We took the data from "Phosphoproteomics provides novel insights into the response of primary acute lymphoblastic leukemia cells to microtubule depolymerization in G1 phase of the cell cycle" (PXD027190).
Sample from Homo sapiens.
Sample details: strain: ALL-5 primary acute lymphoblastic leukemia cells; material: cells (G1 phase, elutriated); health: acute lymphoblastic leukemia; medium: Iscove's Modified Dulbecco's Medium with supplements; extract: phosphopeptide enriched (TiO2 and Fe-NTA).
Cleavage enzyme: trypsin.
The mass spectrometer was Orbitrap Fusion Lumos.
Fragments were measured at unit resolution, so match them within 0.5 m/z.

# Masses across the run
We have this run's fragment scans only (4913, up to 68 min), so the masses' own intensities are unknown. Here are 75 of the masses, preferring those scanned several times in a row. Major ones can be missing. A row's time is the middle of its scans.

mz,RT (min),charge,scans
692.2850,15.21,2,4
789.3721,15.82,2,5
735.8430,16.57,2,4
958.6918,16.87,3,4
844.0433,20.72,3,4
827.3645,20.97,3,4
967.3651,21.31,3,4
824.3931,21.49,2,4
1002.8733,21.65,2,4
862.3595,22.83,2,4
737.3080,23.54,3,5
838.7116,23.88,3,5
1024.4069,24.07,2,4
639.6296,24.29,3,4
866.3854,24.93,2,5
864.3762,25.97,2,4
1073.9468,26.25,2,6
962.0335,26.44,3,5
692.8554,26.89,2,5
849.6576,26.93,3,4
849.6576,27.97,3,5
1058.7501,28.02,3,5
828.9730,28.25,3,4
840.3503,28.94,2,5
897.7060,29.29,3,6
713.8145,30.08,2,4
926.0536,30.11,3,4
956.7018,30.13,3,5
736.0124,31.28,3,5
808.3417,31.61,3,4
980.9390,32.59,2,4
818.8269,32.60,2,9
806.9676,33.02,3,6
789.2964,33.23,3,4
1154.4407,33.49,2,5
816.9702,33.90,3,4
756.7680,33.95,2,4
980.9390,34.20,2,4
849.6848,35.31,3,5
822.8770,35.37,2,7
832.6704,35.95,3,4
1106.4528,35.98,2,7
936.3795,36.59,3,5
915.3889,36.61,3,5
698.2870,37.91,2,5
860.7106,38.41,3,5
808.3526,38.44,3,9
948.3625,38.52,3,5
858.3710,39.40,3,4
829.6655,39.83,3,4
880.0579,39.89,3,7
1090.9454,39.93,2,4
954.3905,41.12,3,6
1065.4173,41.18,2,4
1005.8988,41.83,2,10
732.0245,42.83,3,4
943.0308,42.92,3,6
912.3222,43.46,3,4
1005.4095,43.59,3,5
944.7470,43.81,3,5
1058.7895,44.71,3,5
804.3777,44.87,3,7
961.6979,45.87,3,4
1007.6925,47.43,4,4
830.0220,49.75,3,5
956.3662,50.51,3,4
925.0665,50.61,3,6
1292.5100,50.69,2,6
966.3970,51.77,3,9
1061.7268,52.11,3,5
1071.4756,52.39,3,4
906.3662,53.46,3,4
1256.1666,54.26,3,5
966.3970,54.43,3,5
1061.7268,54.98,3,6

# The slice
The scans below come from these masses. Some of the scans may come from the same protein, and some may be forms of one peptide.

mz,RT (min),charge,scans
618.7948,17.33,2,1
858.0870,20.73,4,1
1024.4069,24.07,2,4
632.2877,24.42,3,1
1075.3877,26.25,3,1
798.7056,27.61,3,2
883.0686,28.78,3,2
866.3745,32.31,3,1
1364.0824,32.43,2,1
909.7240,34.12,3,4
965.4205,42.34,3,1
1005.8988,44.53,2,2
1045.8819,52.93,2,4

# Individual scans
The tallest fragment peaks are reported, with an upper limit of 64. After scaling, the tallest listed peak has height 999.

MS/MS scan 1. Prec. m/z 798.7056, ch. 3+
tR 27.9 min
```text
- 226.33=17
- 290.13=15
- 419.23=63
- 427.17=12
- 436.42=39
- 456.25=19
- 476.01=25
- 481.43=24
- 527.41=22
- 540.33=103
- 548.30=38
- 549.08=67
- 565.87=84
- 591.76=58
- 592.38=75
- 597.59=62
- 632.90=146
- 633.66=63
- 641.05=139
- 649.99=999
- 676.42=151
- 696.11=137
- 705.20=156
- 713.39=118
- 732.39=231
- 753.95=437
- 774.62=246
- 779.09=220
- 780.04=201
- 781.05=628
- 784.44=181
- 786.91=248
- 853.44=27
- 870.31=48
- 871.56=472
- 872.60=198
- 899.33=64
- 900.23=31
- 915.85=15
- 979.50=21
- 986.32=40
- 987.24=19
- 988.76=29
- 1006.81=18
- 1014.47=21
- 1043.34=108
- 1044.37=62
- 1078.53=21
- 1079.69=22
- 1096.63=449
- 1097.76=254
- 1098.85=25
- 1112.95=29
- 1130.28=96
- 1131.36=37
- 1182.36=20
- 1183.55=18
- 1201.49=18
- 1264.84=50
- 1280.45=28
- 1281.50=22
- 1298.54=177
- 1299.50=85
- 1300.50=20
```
Peak identities: 649.99 -> y12++, 871.56 -> b7+, 1096.63 -> b9+, 1097.76 -> b9+ isotope, 732.39 -> y6+, 872.60 -> b7+ isotope, 784.44 -> b6+, 1298.54 -> y12+, 676.42 -> b12++, 632.90 -> b11++, 696.11 -> b13-H2O++, 713.39 -> y14-H3PO4++, 1043.34 -> y9+, 1130.28 -> y10+, 1299.50 -> y12+ isotope, 565.87 -> y10++, 592.38 -> y11-H2O++, 899.33 -> y7+, 419.23 -> y3+, 597.59 -> b10++, 1044.37 -> y9+ isotope, 1264.84 -> b11+, 870.31 -> y16++, 986.32 -> y8+, 548.30 -> y4+, 1131.36 -> y10+ isotope, 900.23 -> y7+ isotope, 1280.45 -> y12-H2O+, 853.44 -> b7-H2O+, 1079.69 -> b9-NH3+, 527.41 -> b3+, 979.50 -> b18-H2O++, 1078.53 -> b9-H2O+, 987.24 -> y8+ isotope, 1201.49 -> y11+, 290.13 -> y2+
Putative peptide: (+229.16)-LIAGAESPQPASGSS(+79.97)PSEEDR (very likely)

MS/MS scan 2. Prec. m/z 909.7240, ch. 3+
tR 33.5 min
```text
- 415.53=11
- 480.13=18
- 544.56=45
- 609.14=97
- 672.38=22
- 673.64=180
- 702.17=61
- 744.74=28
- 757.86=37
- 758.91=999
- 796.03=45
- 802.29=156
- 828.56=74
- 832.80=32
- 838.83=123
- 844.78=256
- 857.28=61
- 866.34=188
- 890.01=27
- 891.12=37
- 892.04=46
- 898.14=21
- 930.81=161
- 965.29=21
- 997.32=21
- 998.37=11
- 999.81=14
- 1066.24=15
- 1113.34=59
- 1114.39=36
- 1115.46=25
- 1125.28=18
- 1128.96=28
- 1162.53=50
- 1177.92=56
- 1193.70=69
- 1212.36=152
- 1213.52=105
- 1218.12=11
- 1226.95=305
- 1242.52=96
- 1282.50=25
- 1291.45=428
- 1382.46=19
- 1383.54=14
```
Peak identities: 758.91 -> b9++, 1291.45 -> b17++, 1226.95 -> b16++, 866.34 -> b11++, 673.64 -> b7++, 930.81 -> b12++, 802.29 -> b10++, 1212.36 -> y9+, 1213.52 -> y9+ isotope, 609.14 -> b6++, 1242.52 -> b17-H3PO4++, 702.17 -> b8++, 1113.34 -> b15-H3PO4++, 1177.92 -> b16-H3PO4++, 544.56 -> b5++, 997.32 -> y7+, 965.29 -> b13-H3PO4++, 1382.46 -> y11+, 1125.28 -> y8+, 1383.54 -> y11+ isotope, 998.37 -> y7+ isotope
Putative peptide: (+229.16)-LEK(+229.16)EEEEGISQES(+79.97)S(+79.97)EEEQ (very likely)

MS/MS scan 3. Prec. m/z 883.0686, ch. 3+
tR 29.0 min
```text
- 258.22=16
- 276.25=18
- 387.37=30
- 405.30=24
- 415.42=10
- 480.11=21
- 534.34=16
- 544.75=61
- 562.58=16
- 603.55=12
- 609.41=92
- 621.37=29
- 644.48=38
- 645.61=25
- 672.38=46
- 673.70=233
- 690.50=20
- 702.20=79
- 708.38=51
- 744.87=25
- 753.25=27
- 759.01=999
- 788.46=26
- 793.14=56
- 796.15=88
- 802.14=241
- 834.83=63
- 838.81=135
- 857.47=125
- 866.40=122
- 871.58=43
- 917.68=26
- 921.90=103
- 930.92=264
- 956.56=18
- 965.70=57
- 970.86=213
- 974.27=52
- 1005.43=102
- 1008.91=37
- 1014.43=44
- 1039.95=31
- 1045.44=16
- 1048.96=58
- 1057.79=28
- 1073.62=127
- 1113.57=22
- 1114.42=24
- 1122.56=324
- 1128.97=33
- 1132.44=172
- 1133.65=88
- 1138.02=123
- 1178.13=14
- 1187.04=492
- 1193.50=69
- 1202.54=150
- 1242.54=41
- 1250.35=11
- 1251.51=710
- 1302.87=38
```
Peak identities: 1251.51 -> b17++, 673.70 -> b7++, 970.86 -> b12++, 1132.44 -> y9+, 1202.54 -> b17-H3PO4++, 1138.02 -> b16-H3PO4++, 921.90 -> b12-H3PO4++, 1005.43 -> b13-NH3++ or b13-H2O++, 793.14 -> b10-H3PO4++, 708.38 -> y6+, 1008.91 -> b14-H3PO4++, 621.37 -> y5+, 1057.79 -> b14++, 405.30 -> y3+, 1114.42 -> y9-H2O+
Putative peptide: (+229.16)-LEK(+229.16)EEEEGIS(+79.97)QESSEEEQ (toss-up); (+229.16)-LEK(+229.16)EEEEGISQES(+79.97)SEEEQ (long shot); (+229.16)-LEK(+229.16)EEEEGISQESS(+79.97)EEEQ (long shot)

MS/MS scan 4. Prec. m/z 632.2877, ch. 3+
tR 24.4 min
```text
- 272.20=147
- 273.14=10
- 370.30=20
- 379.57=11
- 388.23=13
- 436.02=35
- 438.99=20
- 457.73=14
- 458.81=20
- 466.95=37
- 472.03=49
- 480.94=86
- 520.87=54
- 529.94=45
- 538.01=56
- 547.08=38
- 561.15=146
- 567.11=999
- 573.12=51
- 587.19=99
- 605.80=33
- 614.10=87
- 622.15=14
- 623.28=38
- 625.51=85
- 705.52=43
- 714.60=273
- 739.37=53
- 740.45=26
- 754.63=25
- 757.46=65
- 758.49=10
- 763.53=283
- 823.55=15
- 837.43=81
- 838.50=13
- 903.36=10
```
Peak identities: 763.53 -> b13-H3PO4++, 272.20 -> y2+, 587.19 -> y10++, 480.94 -> b8-H3PO4++, 625.51 -> b5-H3PO4+, 837.43 -> y7+, 538.01 -> y10-H3PO4++, 739.37 -> y7-H3PO4+, 754.63 -> y13++, 823.55 -> b7-H3PO4+, 838.50 -> y7+ isotope
Putative peptide: (+229.16)-SAPAS(+79.97)PTHPGLMS(+79.97)PR (very likely); (+229.16)-S(+79.97)APASPTHPGLMS(+79.97)PR (long shot)

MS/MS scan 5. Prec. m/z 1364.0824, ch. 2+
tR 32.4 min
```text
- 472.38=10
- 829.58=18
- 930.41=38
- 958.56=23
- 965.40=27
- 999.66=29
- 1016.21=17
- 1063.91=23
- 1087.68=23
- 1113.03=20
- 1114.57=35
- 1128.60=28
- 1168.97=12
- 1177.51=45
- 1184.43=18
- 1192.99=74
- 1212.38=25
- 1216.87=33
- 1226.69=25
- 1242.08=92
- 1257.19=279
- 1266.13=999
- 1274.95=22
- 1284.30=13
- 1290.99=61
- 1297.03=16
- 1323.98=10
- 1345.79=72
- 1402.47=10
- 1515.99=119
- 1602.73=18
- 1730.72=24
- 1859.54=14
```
Same neutral mass as scan 2, at another charge. The peaks in common include that scan's b16++, b17++ and y9+.
Peak identities: 1515.99 -> b9+, 1242.08 -> b17-H3PO4++, 1192.99 -> y17++, 1345.79 -> b7+, 1290.99 -> b17++, 1177.51 -> b16-H3PO4++, 1114.57 -> y9-H3PO4+, 1216.87 -> b6+, 1128.60 -> y16++, 965.40 -> b13-H3PO4++, 1212.38 -> y9+, 1226.69 -> b16++, 1730.72 -> b11+, 958.56 -> b4+, 1087.68 -> b5+, 1113.03 -> b15-H3PO4++, 829.58 -> b3+, 472.38 -> b2+
Putative peptide: (+229.16)-LEK(+229.16)EEEEGISQES(+79.97)S(+79.97)EEEQ (near certain)

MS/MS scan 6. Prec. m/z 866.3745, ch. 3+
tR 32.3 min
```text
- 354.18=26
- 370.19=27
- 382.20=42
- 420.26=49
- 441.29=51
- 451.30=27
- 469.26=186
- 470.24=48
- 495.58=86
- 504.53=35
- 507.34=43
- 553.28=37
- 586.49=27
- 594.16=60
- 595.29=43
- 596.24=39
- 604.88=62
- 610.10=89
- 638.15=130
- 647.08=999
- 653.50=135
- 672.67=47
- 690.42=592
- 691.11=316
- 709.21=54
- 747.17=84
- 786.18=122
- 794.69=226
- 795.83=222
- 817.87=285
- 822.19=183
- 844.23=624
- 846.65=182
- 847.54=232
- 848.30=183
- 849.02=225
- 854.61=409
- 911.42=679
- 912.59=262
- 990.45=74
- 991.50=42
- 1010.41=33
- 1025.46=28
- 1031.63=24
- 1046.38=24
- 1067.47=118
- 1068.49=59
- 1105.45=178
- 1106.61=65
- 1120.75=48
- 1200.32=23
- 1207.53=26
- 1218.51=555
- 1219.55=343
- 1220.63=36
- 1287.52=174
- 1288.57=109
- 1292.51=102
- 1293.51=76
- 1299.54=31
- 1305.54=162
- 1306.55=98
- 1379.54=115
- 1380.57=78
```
Peak identities: 647.08 -> y13++, 911.42 -> y9+, 844.23 -> b13++, 690.42 -> y14++, 1218.51 -> b8+, 1219.55 -> b8+ isotope, 912.59 -> y9+ isotope, 794.69 -> b12++ or b13-H3PO4++, 1105.45 -> b7+, 1287.52 -> b9-H2O+, 1305.54 -> b9+, 1067.47 -> y11+, 1379.54 -> y14+, 1288.57 -> b9-H2O+ isotope, 1292.51 -> y13+, 1306.55 -> b9+ isotope, 747.17 -> y15++, 1380.57 -> y14+ isotope, 1293.51 -> y13+ isotope, 990.45 -> b6+, 1106.61 -> b7+ isotope, 594.16 -> y6+, 1068.49 -> y11+ isotope, 709.21 -> y7+, 420.26 -> y4+, 507.34 -> y5+, 991.50 -> b6+ isotope, 1010.41 -> y10+, 1207.53 -> b9-H3PO4+
Putative peptide: (+229.16)-DTTS(+79.97)FEDISPQGVSDDSSTGSR (toss-up); (+229.16)-DTT(+79.97)SFEDISPQGVSDDSSTGSR (long shot); (+229.16)-DT(+79.97)TSFEDISPQGVSDDSSTGSR (long shot)

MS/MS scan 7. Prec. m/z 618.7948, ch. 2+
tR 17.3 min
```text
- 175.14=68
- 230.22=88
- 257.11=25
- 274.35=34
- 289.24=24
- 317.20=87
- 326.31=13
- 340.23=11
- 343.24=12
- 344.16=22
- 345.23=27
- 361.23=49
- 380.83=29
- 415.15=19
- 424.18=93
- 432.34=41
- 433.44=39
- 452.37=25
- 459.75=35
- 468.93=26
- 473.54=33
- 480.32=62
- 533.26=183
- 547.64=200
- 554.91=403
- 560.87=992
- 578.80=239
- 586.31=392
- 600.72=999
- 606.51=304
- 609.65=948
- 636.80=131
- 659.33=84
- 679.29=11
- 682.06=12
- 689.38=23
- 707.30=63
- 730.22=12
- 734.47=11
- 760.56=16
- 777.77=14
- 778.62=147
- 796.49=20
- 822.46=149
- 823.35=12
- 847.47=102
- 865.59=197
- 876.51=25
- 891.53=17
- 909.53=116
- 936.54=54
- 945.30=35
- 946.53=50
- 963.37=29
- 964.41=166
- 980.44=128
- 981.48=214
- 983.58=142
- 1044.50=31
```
Peak identities: 609.65 -> precursor-H2O++, 606.51 -> b4-H3PO4+, 865.59 -> b7-H3PO4+, 533.26 -> y5+, 964.41 -> b8-H3PO4+, 822.46 -> y8-H3PO4+, 778.62 -> b6-H3PO4+, 317.20 -> b1+, 659.33 -> y7-H3PO4+, 175.14 -> y1+, 707.30 -> b5-H3PO4+, 480.32 -> b2+, 361.23 -> y3+, 432.34 -> y4+, 945.30 -> b7-H2O+, 274.35 -> y2+, 1044.50 -> b8-H2O+, 963.37 -> b7+, 876.51 -> b6+, 257.11 -> y2-NH3+, 289.24 -> a1+, 344.16 -> y3-NH3+, 823.35 -> y8-H3PO4+ isotope
Putative peptide: (+229.16)-SYGS(+79.97)TASVR (near certain)

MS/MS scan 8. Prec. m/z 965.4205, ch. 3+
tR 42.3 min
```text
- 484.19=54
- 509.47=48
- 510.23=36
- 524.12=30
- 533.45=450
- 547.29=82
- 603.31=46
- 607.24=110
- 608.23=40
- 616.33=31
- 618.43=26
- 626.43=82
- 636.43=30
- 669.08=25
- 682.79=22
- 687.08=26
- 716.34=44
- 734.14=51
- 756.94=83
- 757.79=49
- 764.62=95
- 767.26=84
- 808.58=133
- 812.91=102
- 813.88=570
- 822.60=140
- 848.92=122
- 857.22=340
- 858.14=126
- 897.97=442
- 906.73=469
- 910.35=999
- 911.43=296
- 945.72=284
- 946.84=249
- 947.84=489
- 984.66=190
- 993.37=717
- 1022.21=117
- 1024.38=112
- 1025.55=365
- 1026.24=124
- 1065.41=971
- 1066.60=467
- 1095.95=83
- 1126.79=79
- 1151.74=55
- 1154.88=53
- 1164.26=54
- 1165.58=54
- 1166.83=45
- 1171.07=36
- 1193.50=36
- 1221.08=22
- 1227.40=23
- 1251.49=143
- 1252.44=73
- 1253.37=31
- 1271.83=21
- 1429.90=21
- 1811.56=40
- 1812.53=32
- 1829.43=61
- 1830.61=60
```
Peak identities: 910.35 -> b6+, 1065.41 -> y9+, 993.37 -> y18++ or y19-H3PO4++, 906.73 -> b15-H2O++, 1066.60 -> y9+ isotope, 533.45 -> y9++, 857.22 -> b14-H2O++, 911.43 -> b6+ isotope, 1251.49 -> y11+, 822.60 -> b13++, 607.24 -> y5+, 767.26 -> y6+, 1095.95 -> b19-H3PO4++, 756.94 -> b12-H2O++, 547.29 -> b3+, 626.43 -> y11++, 1252.44 -> y11+ isotope, 1165.58 -> y21-H2O++, 484.19 -> y9-H3PO4++, 608.23 -> y5+ isotope, 616.33 -> b4-H3PO4+, 682.79 -> y12++
Putative peptide: (+229.16)-SMVS(+79.97)PVPS(+79.97)PTGTISVPNSC(+57.02)PAS(+79.97)PR (very likely); (+229.16)-SMVS(+79.97)PVPSPT(+79.97)GTISVPNSC(+57.02)PAS(+79.97)PR (long shot)

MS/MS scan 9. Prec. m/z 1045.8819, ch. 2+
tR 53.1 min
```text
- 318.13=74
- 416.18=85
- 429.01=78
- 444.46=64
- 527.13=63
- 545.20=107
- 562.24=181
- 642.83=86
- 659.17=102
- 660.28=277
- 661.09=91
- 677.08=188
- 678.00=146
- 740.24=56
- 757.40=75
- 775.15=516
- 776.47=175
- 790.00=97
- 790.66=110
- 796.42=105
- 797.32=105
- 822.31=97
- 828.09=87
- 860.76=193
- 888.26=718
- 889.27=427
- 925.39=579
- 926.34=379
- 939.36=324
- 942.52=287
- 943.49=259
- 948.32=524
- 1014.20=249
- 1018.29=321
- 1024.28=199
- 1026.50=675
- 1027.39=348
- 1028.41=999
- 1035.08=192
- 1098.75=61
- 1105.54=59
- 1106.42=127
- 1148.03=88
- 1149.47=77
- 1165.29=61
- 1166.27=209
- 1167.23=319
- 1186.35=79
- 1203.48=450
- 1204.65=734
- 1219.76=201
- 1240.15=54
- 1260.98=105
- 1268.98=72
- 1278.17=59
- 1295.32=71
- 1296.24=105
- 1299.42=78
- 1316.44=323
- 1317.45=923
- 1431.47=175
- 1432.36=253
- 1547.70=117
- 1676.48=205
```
Peak identities: 888.26 -> y7+, 925.39 -> b6+, 775.15 -> y6+, 1203.48 -> b8+, 889.27 -> y7+ isotope, 926.34 -> b6+ isotope, 1316.44 -> b9+, 942.52 -> b7-H3PO4+, 660.28 -> y5+, 1166.27 -> y9+, 677.08 -> y6-H3PO4+, 562.24 -> y5-H3PO4+, 1431.47 -> b10+, 545.20 -> y4+, 796.42 -> b5+, 661.09 -> y5+ isotope, 416.18 -> a2+ or y3+, 1186.35 -> b8-NH3+, 1299.42 -> b9-NH3+, 318.13 -> y3-H3PO4+, 1295.32 -> y10+, 444.46 -> b2+, 527.13 -> y4-H2O+, 1105.54 -> b8-H3PO4+
Putative peptide: (+229.16)-TLS(+79.97)NAEDYLDDEDS(+79.97)D (likely); (+229.16)-T(+79.97)LSNAEDYLDDEDS(+79.97)D (long shot)

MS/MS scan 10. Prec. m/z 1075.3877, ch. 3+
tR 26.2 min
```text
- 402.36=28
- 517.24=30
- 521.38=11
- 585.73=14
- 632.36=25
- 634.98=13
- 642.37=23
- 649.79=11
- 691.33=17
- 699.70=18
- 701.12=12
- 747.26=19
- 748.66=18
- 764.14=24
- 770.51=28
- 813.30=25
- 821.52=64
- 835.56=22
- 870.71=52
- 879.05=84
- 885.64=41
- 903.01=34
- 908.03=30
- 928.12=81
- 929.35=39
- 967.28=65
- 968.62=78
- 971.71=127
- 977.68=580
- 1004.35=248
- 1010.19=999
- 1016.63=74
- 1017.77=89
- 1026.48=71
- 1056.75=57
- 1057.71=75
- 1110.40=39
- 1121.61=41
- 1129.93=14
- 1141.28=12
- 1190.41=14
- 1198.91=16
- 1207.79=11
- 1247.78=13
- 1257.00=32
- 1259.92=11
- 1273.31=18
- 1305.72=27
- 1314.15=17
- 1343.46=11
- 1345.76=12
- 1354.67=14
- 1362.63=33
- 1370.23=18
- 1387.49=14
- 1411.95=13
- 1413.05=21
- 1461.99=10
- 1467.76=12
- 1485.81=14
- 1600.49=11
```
Peak identities: 1004.35 -> y8-H2O+, 879.05 -> b14-H3PO4++, 928.12 -> b14++, 821.52 -> b13-H3PO4++, 870.71 -> b13++, 1110.40 -> b17-H3PO4++, 1362.63 -> y21++, 517.24 -> y4+, 770.51 -> b6-H3PO4+, 1305.72 -> b20-H3PO4++, 632.36 -> y5+, 764.14 -> b12-H3PO4++, 642.37 -> b10-H3PO4++, 1387.49 -> y11-H3PO4+, 1600.49 -> y12+
Putative peptide: (+229.16)-EAAAES(+79.97)DRELNEDDS(+79.97)T(+79.97)DC(+57.02)DDDVQR (very likely)

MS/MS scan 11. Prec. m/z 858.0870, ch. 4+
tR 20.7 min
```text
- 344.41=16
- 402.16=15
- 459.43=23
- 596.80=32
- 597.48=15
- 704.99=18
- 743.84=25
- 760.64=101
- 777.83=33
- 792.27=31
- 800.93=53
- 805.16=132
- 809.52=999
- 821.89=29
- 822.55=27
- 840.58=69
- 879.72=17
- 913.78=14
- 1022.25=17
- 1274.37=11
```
Peak identities: 459.43 -> y7++
Putative peptide: (+229.16)-EAAAES(+79.97)DRELNEDDS(+79.97)TDC(+57.02)DDDVQRER (toss-up); (+229.16)-EAAAES(+79.97)DRELNEDDST(+79.97)DC(+57.02)DDDVQRER (long shot)

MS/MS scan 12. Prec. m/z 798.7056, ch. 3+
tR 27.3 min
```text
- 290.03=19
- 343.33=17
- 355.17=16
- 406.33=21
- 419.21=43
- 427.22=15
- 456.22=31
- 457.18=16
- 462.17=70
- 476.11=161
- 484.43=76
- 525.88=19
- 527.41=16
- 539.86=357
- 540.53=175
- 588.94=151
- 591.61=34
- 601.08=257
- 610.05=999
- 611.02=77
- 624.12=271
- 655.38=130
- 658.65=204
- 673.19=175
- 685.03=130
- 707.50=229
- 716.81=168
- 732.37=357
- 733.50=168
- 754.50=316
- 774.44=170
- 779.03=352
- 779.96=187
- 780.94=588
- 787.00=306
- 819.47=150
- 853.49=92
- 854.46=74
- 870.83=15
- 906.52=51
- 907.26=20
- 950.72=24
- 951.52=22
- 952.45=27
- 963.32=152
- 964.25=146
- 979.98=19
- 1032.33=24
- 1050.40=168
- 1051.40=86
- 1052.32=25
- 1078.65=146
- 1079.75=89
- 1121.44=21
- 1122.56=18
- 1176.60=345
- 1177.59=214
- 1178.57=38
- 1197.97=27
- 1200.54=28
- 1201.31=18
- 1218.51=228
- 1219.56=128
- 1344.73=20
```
Same precursor as scan 1. A modification may sit on another residue here, which would move the fragments between the two sites. Shared peaks include scan 1's b3+, y3+ and y6+.
Peak identities: 610.05 -> y12++, 732.37 -> y6+, 1176.60 -> b9+, 624.12 -> b11-H3PO4++, 707.50 -> b12-H2O++, 1218.51 -> y12+, 1177.59 -> b9+ isotope, 673.19 -> b11++, 733.50 -> y6+ isotope, 1050.40 -> y10+, 716.81 -> b12++, 963.32 -> y9+, 819.47 -> y7+, 1078.65 -> b9-H3PO4+, 655.38 -> b5+, 1219.56 -> y12+ isotope, 853.49 -> b7-H3PO4+, 1079.75 -> b9-H3PO4+ isotope, 1051.40 -> y10+ isotope, 906.52 -> y8+, 419.21 -> y3+, 456.22 -> b2+, 1200.54 -> y12-H2O+, 1032.33 -> y10-H2O+, 951.52 -> b7+, 1121.44 -> y11+, 1344.73 -> b11+, 1122.56 -> y11+ isotope, 343.33 -> b1+, 527.41 -> b3+
Putative peptide: (+229.16)-LIAGAES(+79.97)PQPASGSSPSEEDR (near certain)

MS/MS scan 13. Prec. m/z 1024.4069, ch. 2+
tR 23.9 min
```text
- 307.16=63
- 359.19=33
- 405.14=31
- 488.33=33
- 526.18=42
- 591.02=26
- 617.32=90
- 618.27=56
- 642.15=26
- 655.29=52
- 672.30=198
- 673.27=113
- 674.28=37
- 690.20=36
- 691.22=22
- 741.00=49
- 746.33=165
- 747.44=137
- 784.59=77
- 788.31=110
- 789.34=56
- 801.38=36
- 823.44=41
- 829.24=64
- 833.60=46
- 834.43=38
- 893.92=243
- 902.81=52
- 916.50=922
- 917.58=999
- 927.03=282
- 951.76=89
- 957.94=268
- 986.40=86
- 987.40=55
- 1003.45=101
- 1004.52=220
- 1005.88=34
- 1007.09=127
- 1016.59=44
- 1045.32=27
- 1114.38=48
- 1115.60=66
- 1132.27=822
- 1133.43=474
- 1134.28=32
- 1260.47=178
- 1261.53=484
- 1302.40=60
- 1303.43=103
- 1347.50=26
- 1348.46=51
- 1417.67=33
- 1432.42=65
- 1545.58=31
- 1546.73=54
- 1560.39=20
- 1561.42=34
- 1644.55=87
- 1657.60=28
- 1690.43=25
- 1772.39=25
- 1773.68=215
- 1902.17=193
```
Peak identities: 916.50 -> b6+, 1132.27 -> y9+, 1133.43 -> y9+ isotope, 1260.47 -> b9+, 746.33 -> b4+, 788.31 -> y6+, 1003.45 -> b7+, 617.32 -> b3+, 1302.40 -> y11+, 789.34 -> y6+ isotope, 1114.38 -> y9-H2O+, 690.20 -> y6-H3PO4+, 488.33 -> b2+, 359.19 -> b1+, 405.14 -> y3+, 1545.58 -> b12-H3PO4+, 1045.32 -> y8+, 1347.50 -> b10+
Putative peptide: (+229.16)-EEEEGISQESS(+79.97)EEEQ (very likely)

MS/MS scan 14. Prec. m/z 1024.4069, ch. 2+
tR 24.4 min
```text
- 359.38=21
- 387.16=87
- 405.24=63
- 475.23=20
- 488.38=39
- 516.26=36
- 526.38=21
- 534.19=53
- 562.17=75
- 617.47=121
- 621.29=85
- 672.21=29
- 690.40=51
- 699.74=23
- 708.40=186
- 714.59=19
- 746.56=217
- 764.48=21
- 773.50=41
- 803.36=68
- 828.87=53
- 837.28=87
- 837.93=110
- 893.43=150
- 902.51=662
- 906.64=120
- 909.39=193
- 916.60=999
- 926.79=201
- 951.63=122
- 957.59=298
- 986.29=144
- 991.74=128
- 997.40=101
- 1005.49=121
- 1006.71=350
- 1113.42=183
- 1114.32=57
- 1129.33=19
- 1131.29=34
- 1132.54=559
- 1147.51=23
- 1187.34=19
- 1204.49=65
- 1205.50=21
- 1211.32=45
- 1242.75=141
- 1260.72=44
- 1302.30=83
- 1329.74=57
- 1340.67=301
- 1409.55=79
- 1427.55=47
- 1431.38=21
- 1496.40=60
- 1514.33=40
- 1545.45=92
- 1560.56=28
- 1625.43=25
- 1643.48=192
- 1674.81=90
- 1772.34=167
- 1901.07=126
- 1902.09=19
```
Same precursor as scan 13 and at about the same time. A modification may sit on another residue here, which would move the fragments between the two sites. Recurring here: that scan's b1+, b2+, b3+, b4+, b6+, y3+ and y9+.
Peak identities: 916.60 -> b6+, 902.51 -> b14-H3PO4++, 1132.54 -> y9+, 1340.67 -> b9+, 746.56 -> b4+, 708.40 -> y6+, 1242.75 -> b9-H3PO4+, 617.47 -> b3+, 1674.81 -> b13-H3PO4+, 837.28 -> y7+, 621.29 -> y5+, 1409.55 -> b10-H2O+, 803.36 -> b5+, 1204.49 -> y11-H3PO4+, 405.24 -> y3+, 1329.74 -> b10-H3PO4+, 534.19 -> y4+, 690.40 -> y6-H2O+, 1427.55 -> b10+, 488.38 -> b2+, 516.26 -> y4-H2O+, 1560.56 -> y13+, 1147.51 -> y10-H3PO4+, 359.38 -> b1+, 1205.50 -> y11-H3PO4+ isotope
Putative peptide: (+229.16)-EEEEGIS(+79.97)QESSEEEQ (near certain)

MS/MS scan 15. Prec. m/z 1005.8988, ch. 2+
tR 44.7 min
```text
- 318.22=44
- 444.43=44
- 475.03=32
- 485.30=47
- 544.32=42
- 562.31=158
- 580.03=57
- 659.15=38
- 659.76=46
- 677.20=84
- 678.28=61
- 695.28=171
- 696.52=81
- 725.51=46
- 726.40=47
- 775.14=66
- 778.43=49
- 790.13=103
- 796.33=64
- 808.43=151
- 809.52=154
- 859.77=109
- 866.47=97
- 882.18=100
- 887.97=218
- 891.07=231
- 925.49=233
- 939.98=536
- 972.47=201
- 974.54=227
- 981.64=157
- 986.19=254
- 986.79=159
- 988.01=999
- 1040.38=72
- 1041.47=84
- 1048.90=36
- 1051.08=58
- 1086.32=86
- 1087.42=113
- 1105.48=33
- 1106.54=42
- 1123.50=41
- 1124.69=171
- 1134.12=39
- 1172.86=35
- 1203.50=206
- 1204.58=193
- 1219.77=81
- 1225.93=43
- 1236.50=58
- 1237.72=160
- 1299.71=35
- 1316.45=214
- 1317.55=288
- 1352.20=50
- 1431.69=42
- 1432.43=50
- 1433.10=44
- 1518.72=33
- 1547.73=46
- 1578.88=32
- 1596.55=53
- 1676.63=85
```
Peak identities: 925.49 -> b6+, 1316.45 -> b9+, 1203.50 -> b8+, 1204.58 -> b8+ isotope, 695.28 -> y6+, 562.31 -> y5-H2O+, 808.43 -> y7+, 1086.32 -> y9+, 677.20 -> y6-H2O+, 1040.38 -> b7+, 796.33 -> b5+, 778.43 -> b5-H2O+, 725.51 -> b4+, 444.43 -> b2+, 318.22 -> y3-H2O+, 1431.69 -> b10+, 1299.71 -> b9-NH3+, 1105.48 -> b8-H3PO4+, 1518.72 -> a11+
Putative peptide: (+229.16)-TLS(+79.97)NAEDYLDDEDSD (very likely); (+229.16)-T(+79.97)LSNAEDYLDDEDSD (long shot)

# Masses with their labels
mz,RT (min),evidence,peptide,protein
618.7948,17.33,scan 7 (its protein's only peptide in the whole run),(+229.16)-SYGS(+79.97)TASVR,LYSMD2 (rests on one peptide)
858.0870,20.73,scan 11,(+229.16)-EAAAES(+79.97)DRELNEDDS(+79.97)TDC(+57.02)DDDVQRER (uncertain),"RNF139, if the peptide is right"
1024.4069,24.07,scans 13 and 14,(+229.16)-EEEEGIS(+79.97)QESSEEEQ,HMGA1
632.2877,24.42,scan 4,(+229.16)-SAPAS(+79.97)PTHPGLMS(+79.97)PR (site uncertain),FOXK1
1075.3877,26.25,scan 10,(+229.16)-EAAAES(+79.97)DRELNEDDS(+79.97)T(+79.97)DC(+57.02)DDDVQR,RNF139
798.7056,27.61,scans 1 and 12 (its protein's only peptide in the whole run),(+229.16)-LIAGAES(+79.97)PQPASGSSPSEEDR,PRKCE (rests on one peptide)
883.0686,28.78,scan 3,(+229.16)-LEK(+229.16)EEEEGIS(+79.97)QESSEEEQ (site uncertain),HMGA1
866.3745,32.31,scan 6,(+229.16)-DTTS(+79.97)FEDISPQGVSDDSSTGSR (site uncertain),CCDC88A
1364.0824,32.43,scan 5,(+229.16)-LEK(+229.16)EEEEGISQES(+79.97)S(+79.97)EEEQ,HMGA1
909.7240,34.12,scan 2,(+229.16)-LEK(+229.16)EEEEGISQES(+79.97)S(+79.97)EEEQ,HMGA1
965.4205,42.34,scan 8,(+229.16)-SMVS(+79.97)PVPS(+79.97)PTGTISVPNSC(+57.02)PAS(+79.97)PR (site uncertain),FOXK1
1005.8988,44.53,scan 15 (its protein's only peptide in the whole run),(+229.16)-TLS(+79.97)NAEDYLDDEDSD (site uncertain),OSTF1 (rests on one peptide)
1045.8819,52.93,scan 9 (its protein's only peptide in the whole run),(+229.16)-TLS(+79.97)NAEDYLDDEDS(+79.97)D (site uncertain),OSTF1 (rests on one peptide)

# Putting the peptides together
- Scans 2, 3, 5, 13 and 14: 2 peptides of High mobility group protein HMG-I/HMG-Y (HMGA1, P17096). These scans cover residues 90-107 of its 107 residues.
- Scans 4 and 8: 2 peptides of Forkhead box protein K1 (FOXK1, P85037). These scans cover residues 236-259 and 416-430 of its 733 residues.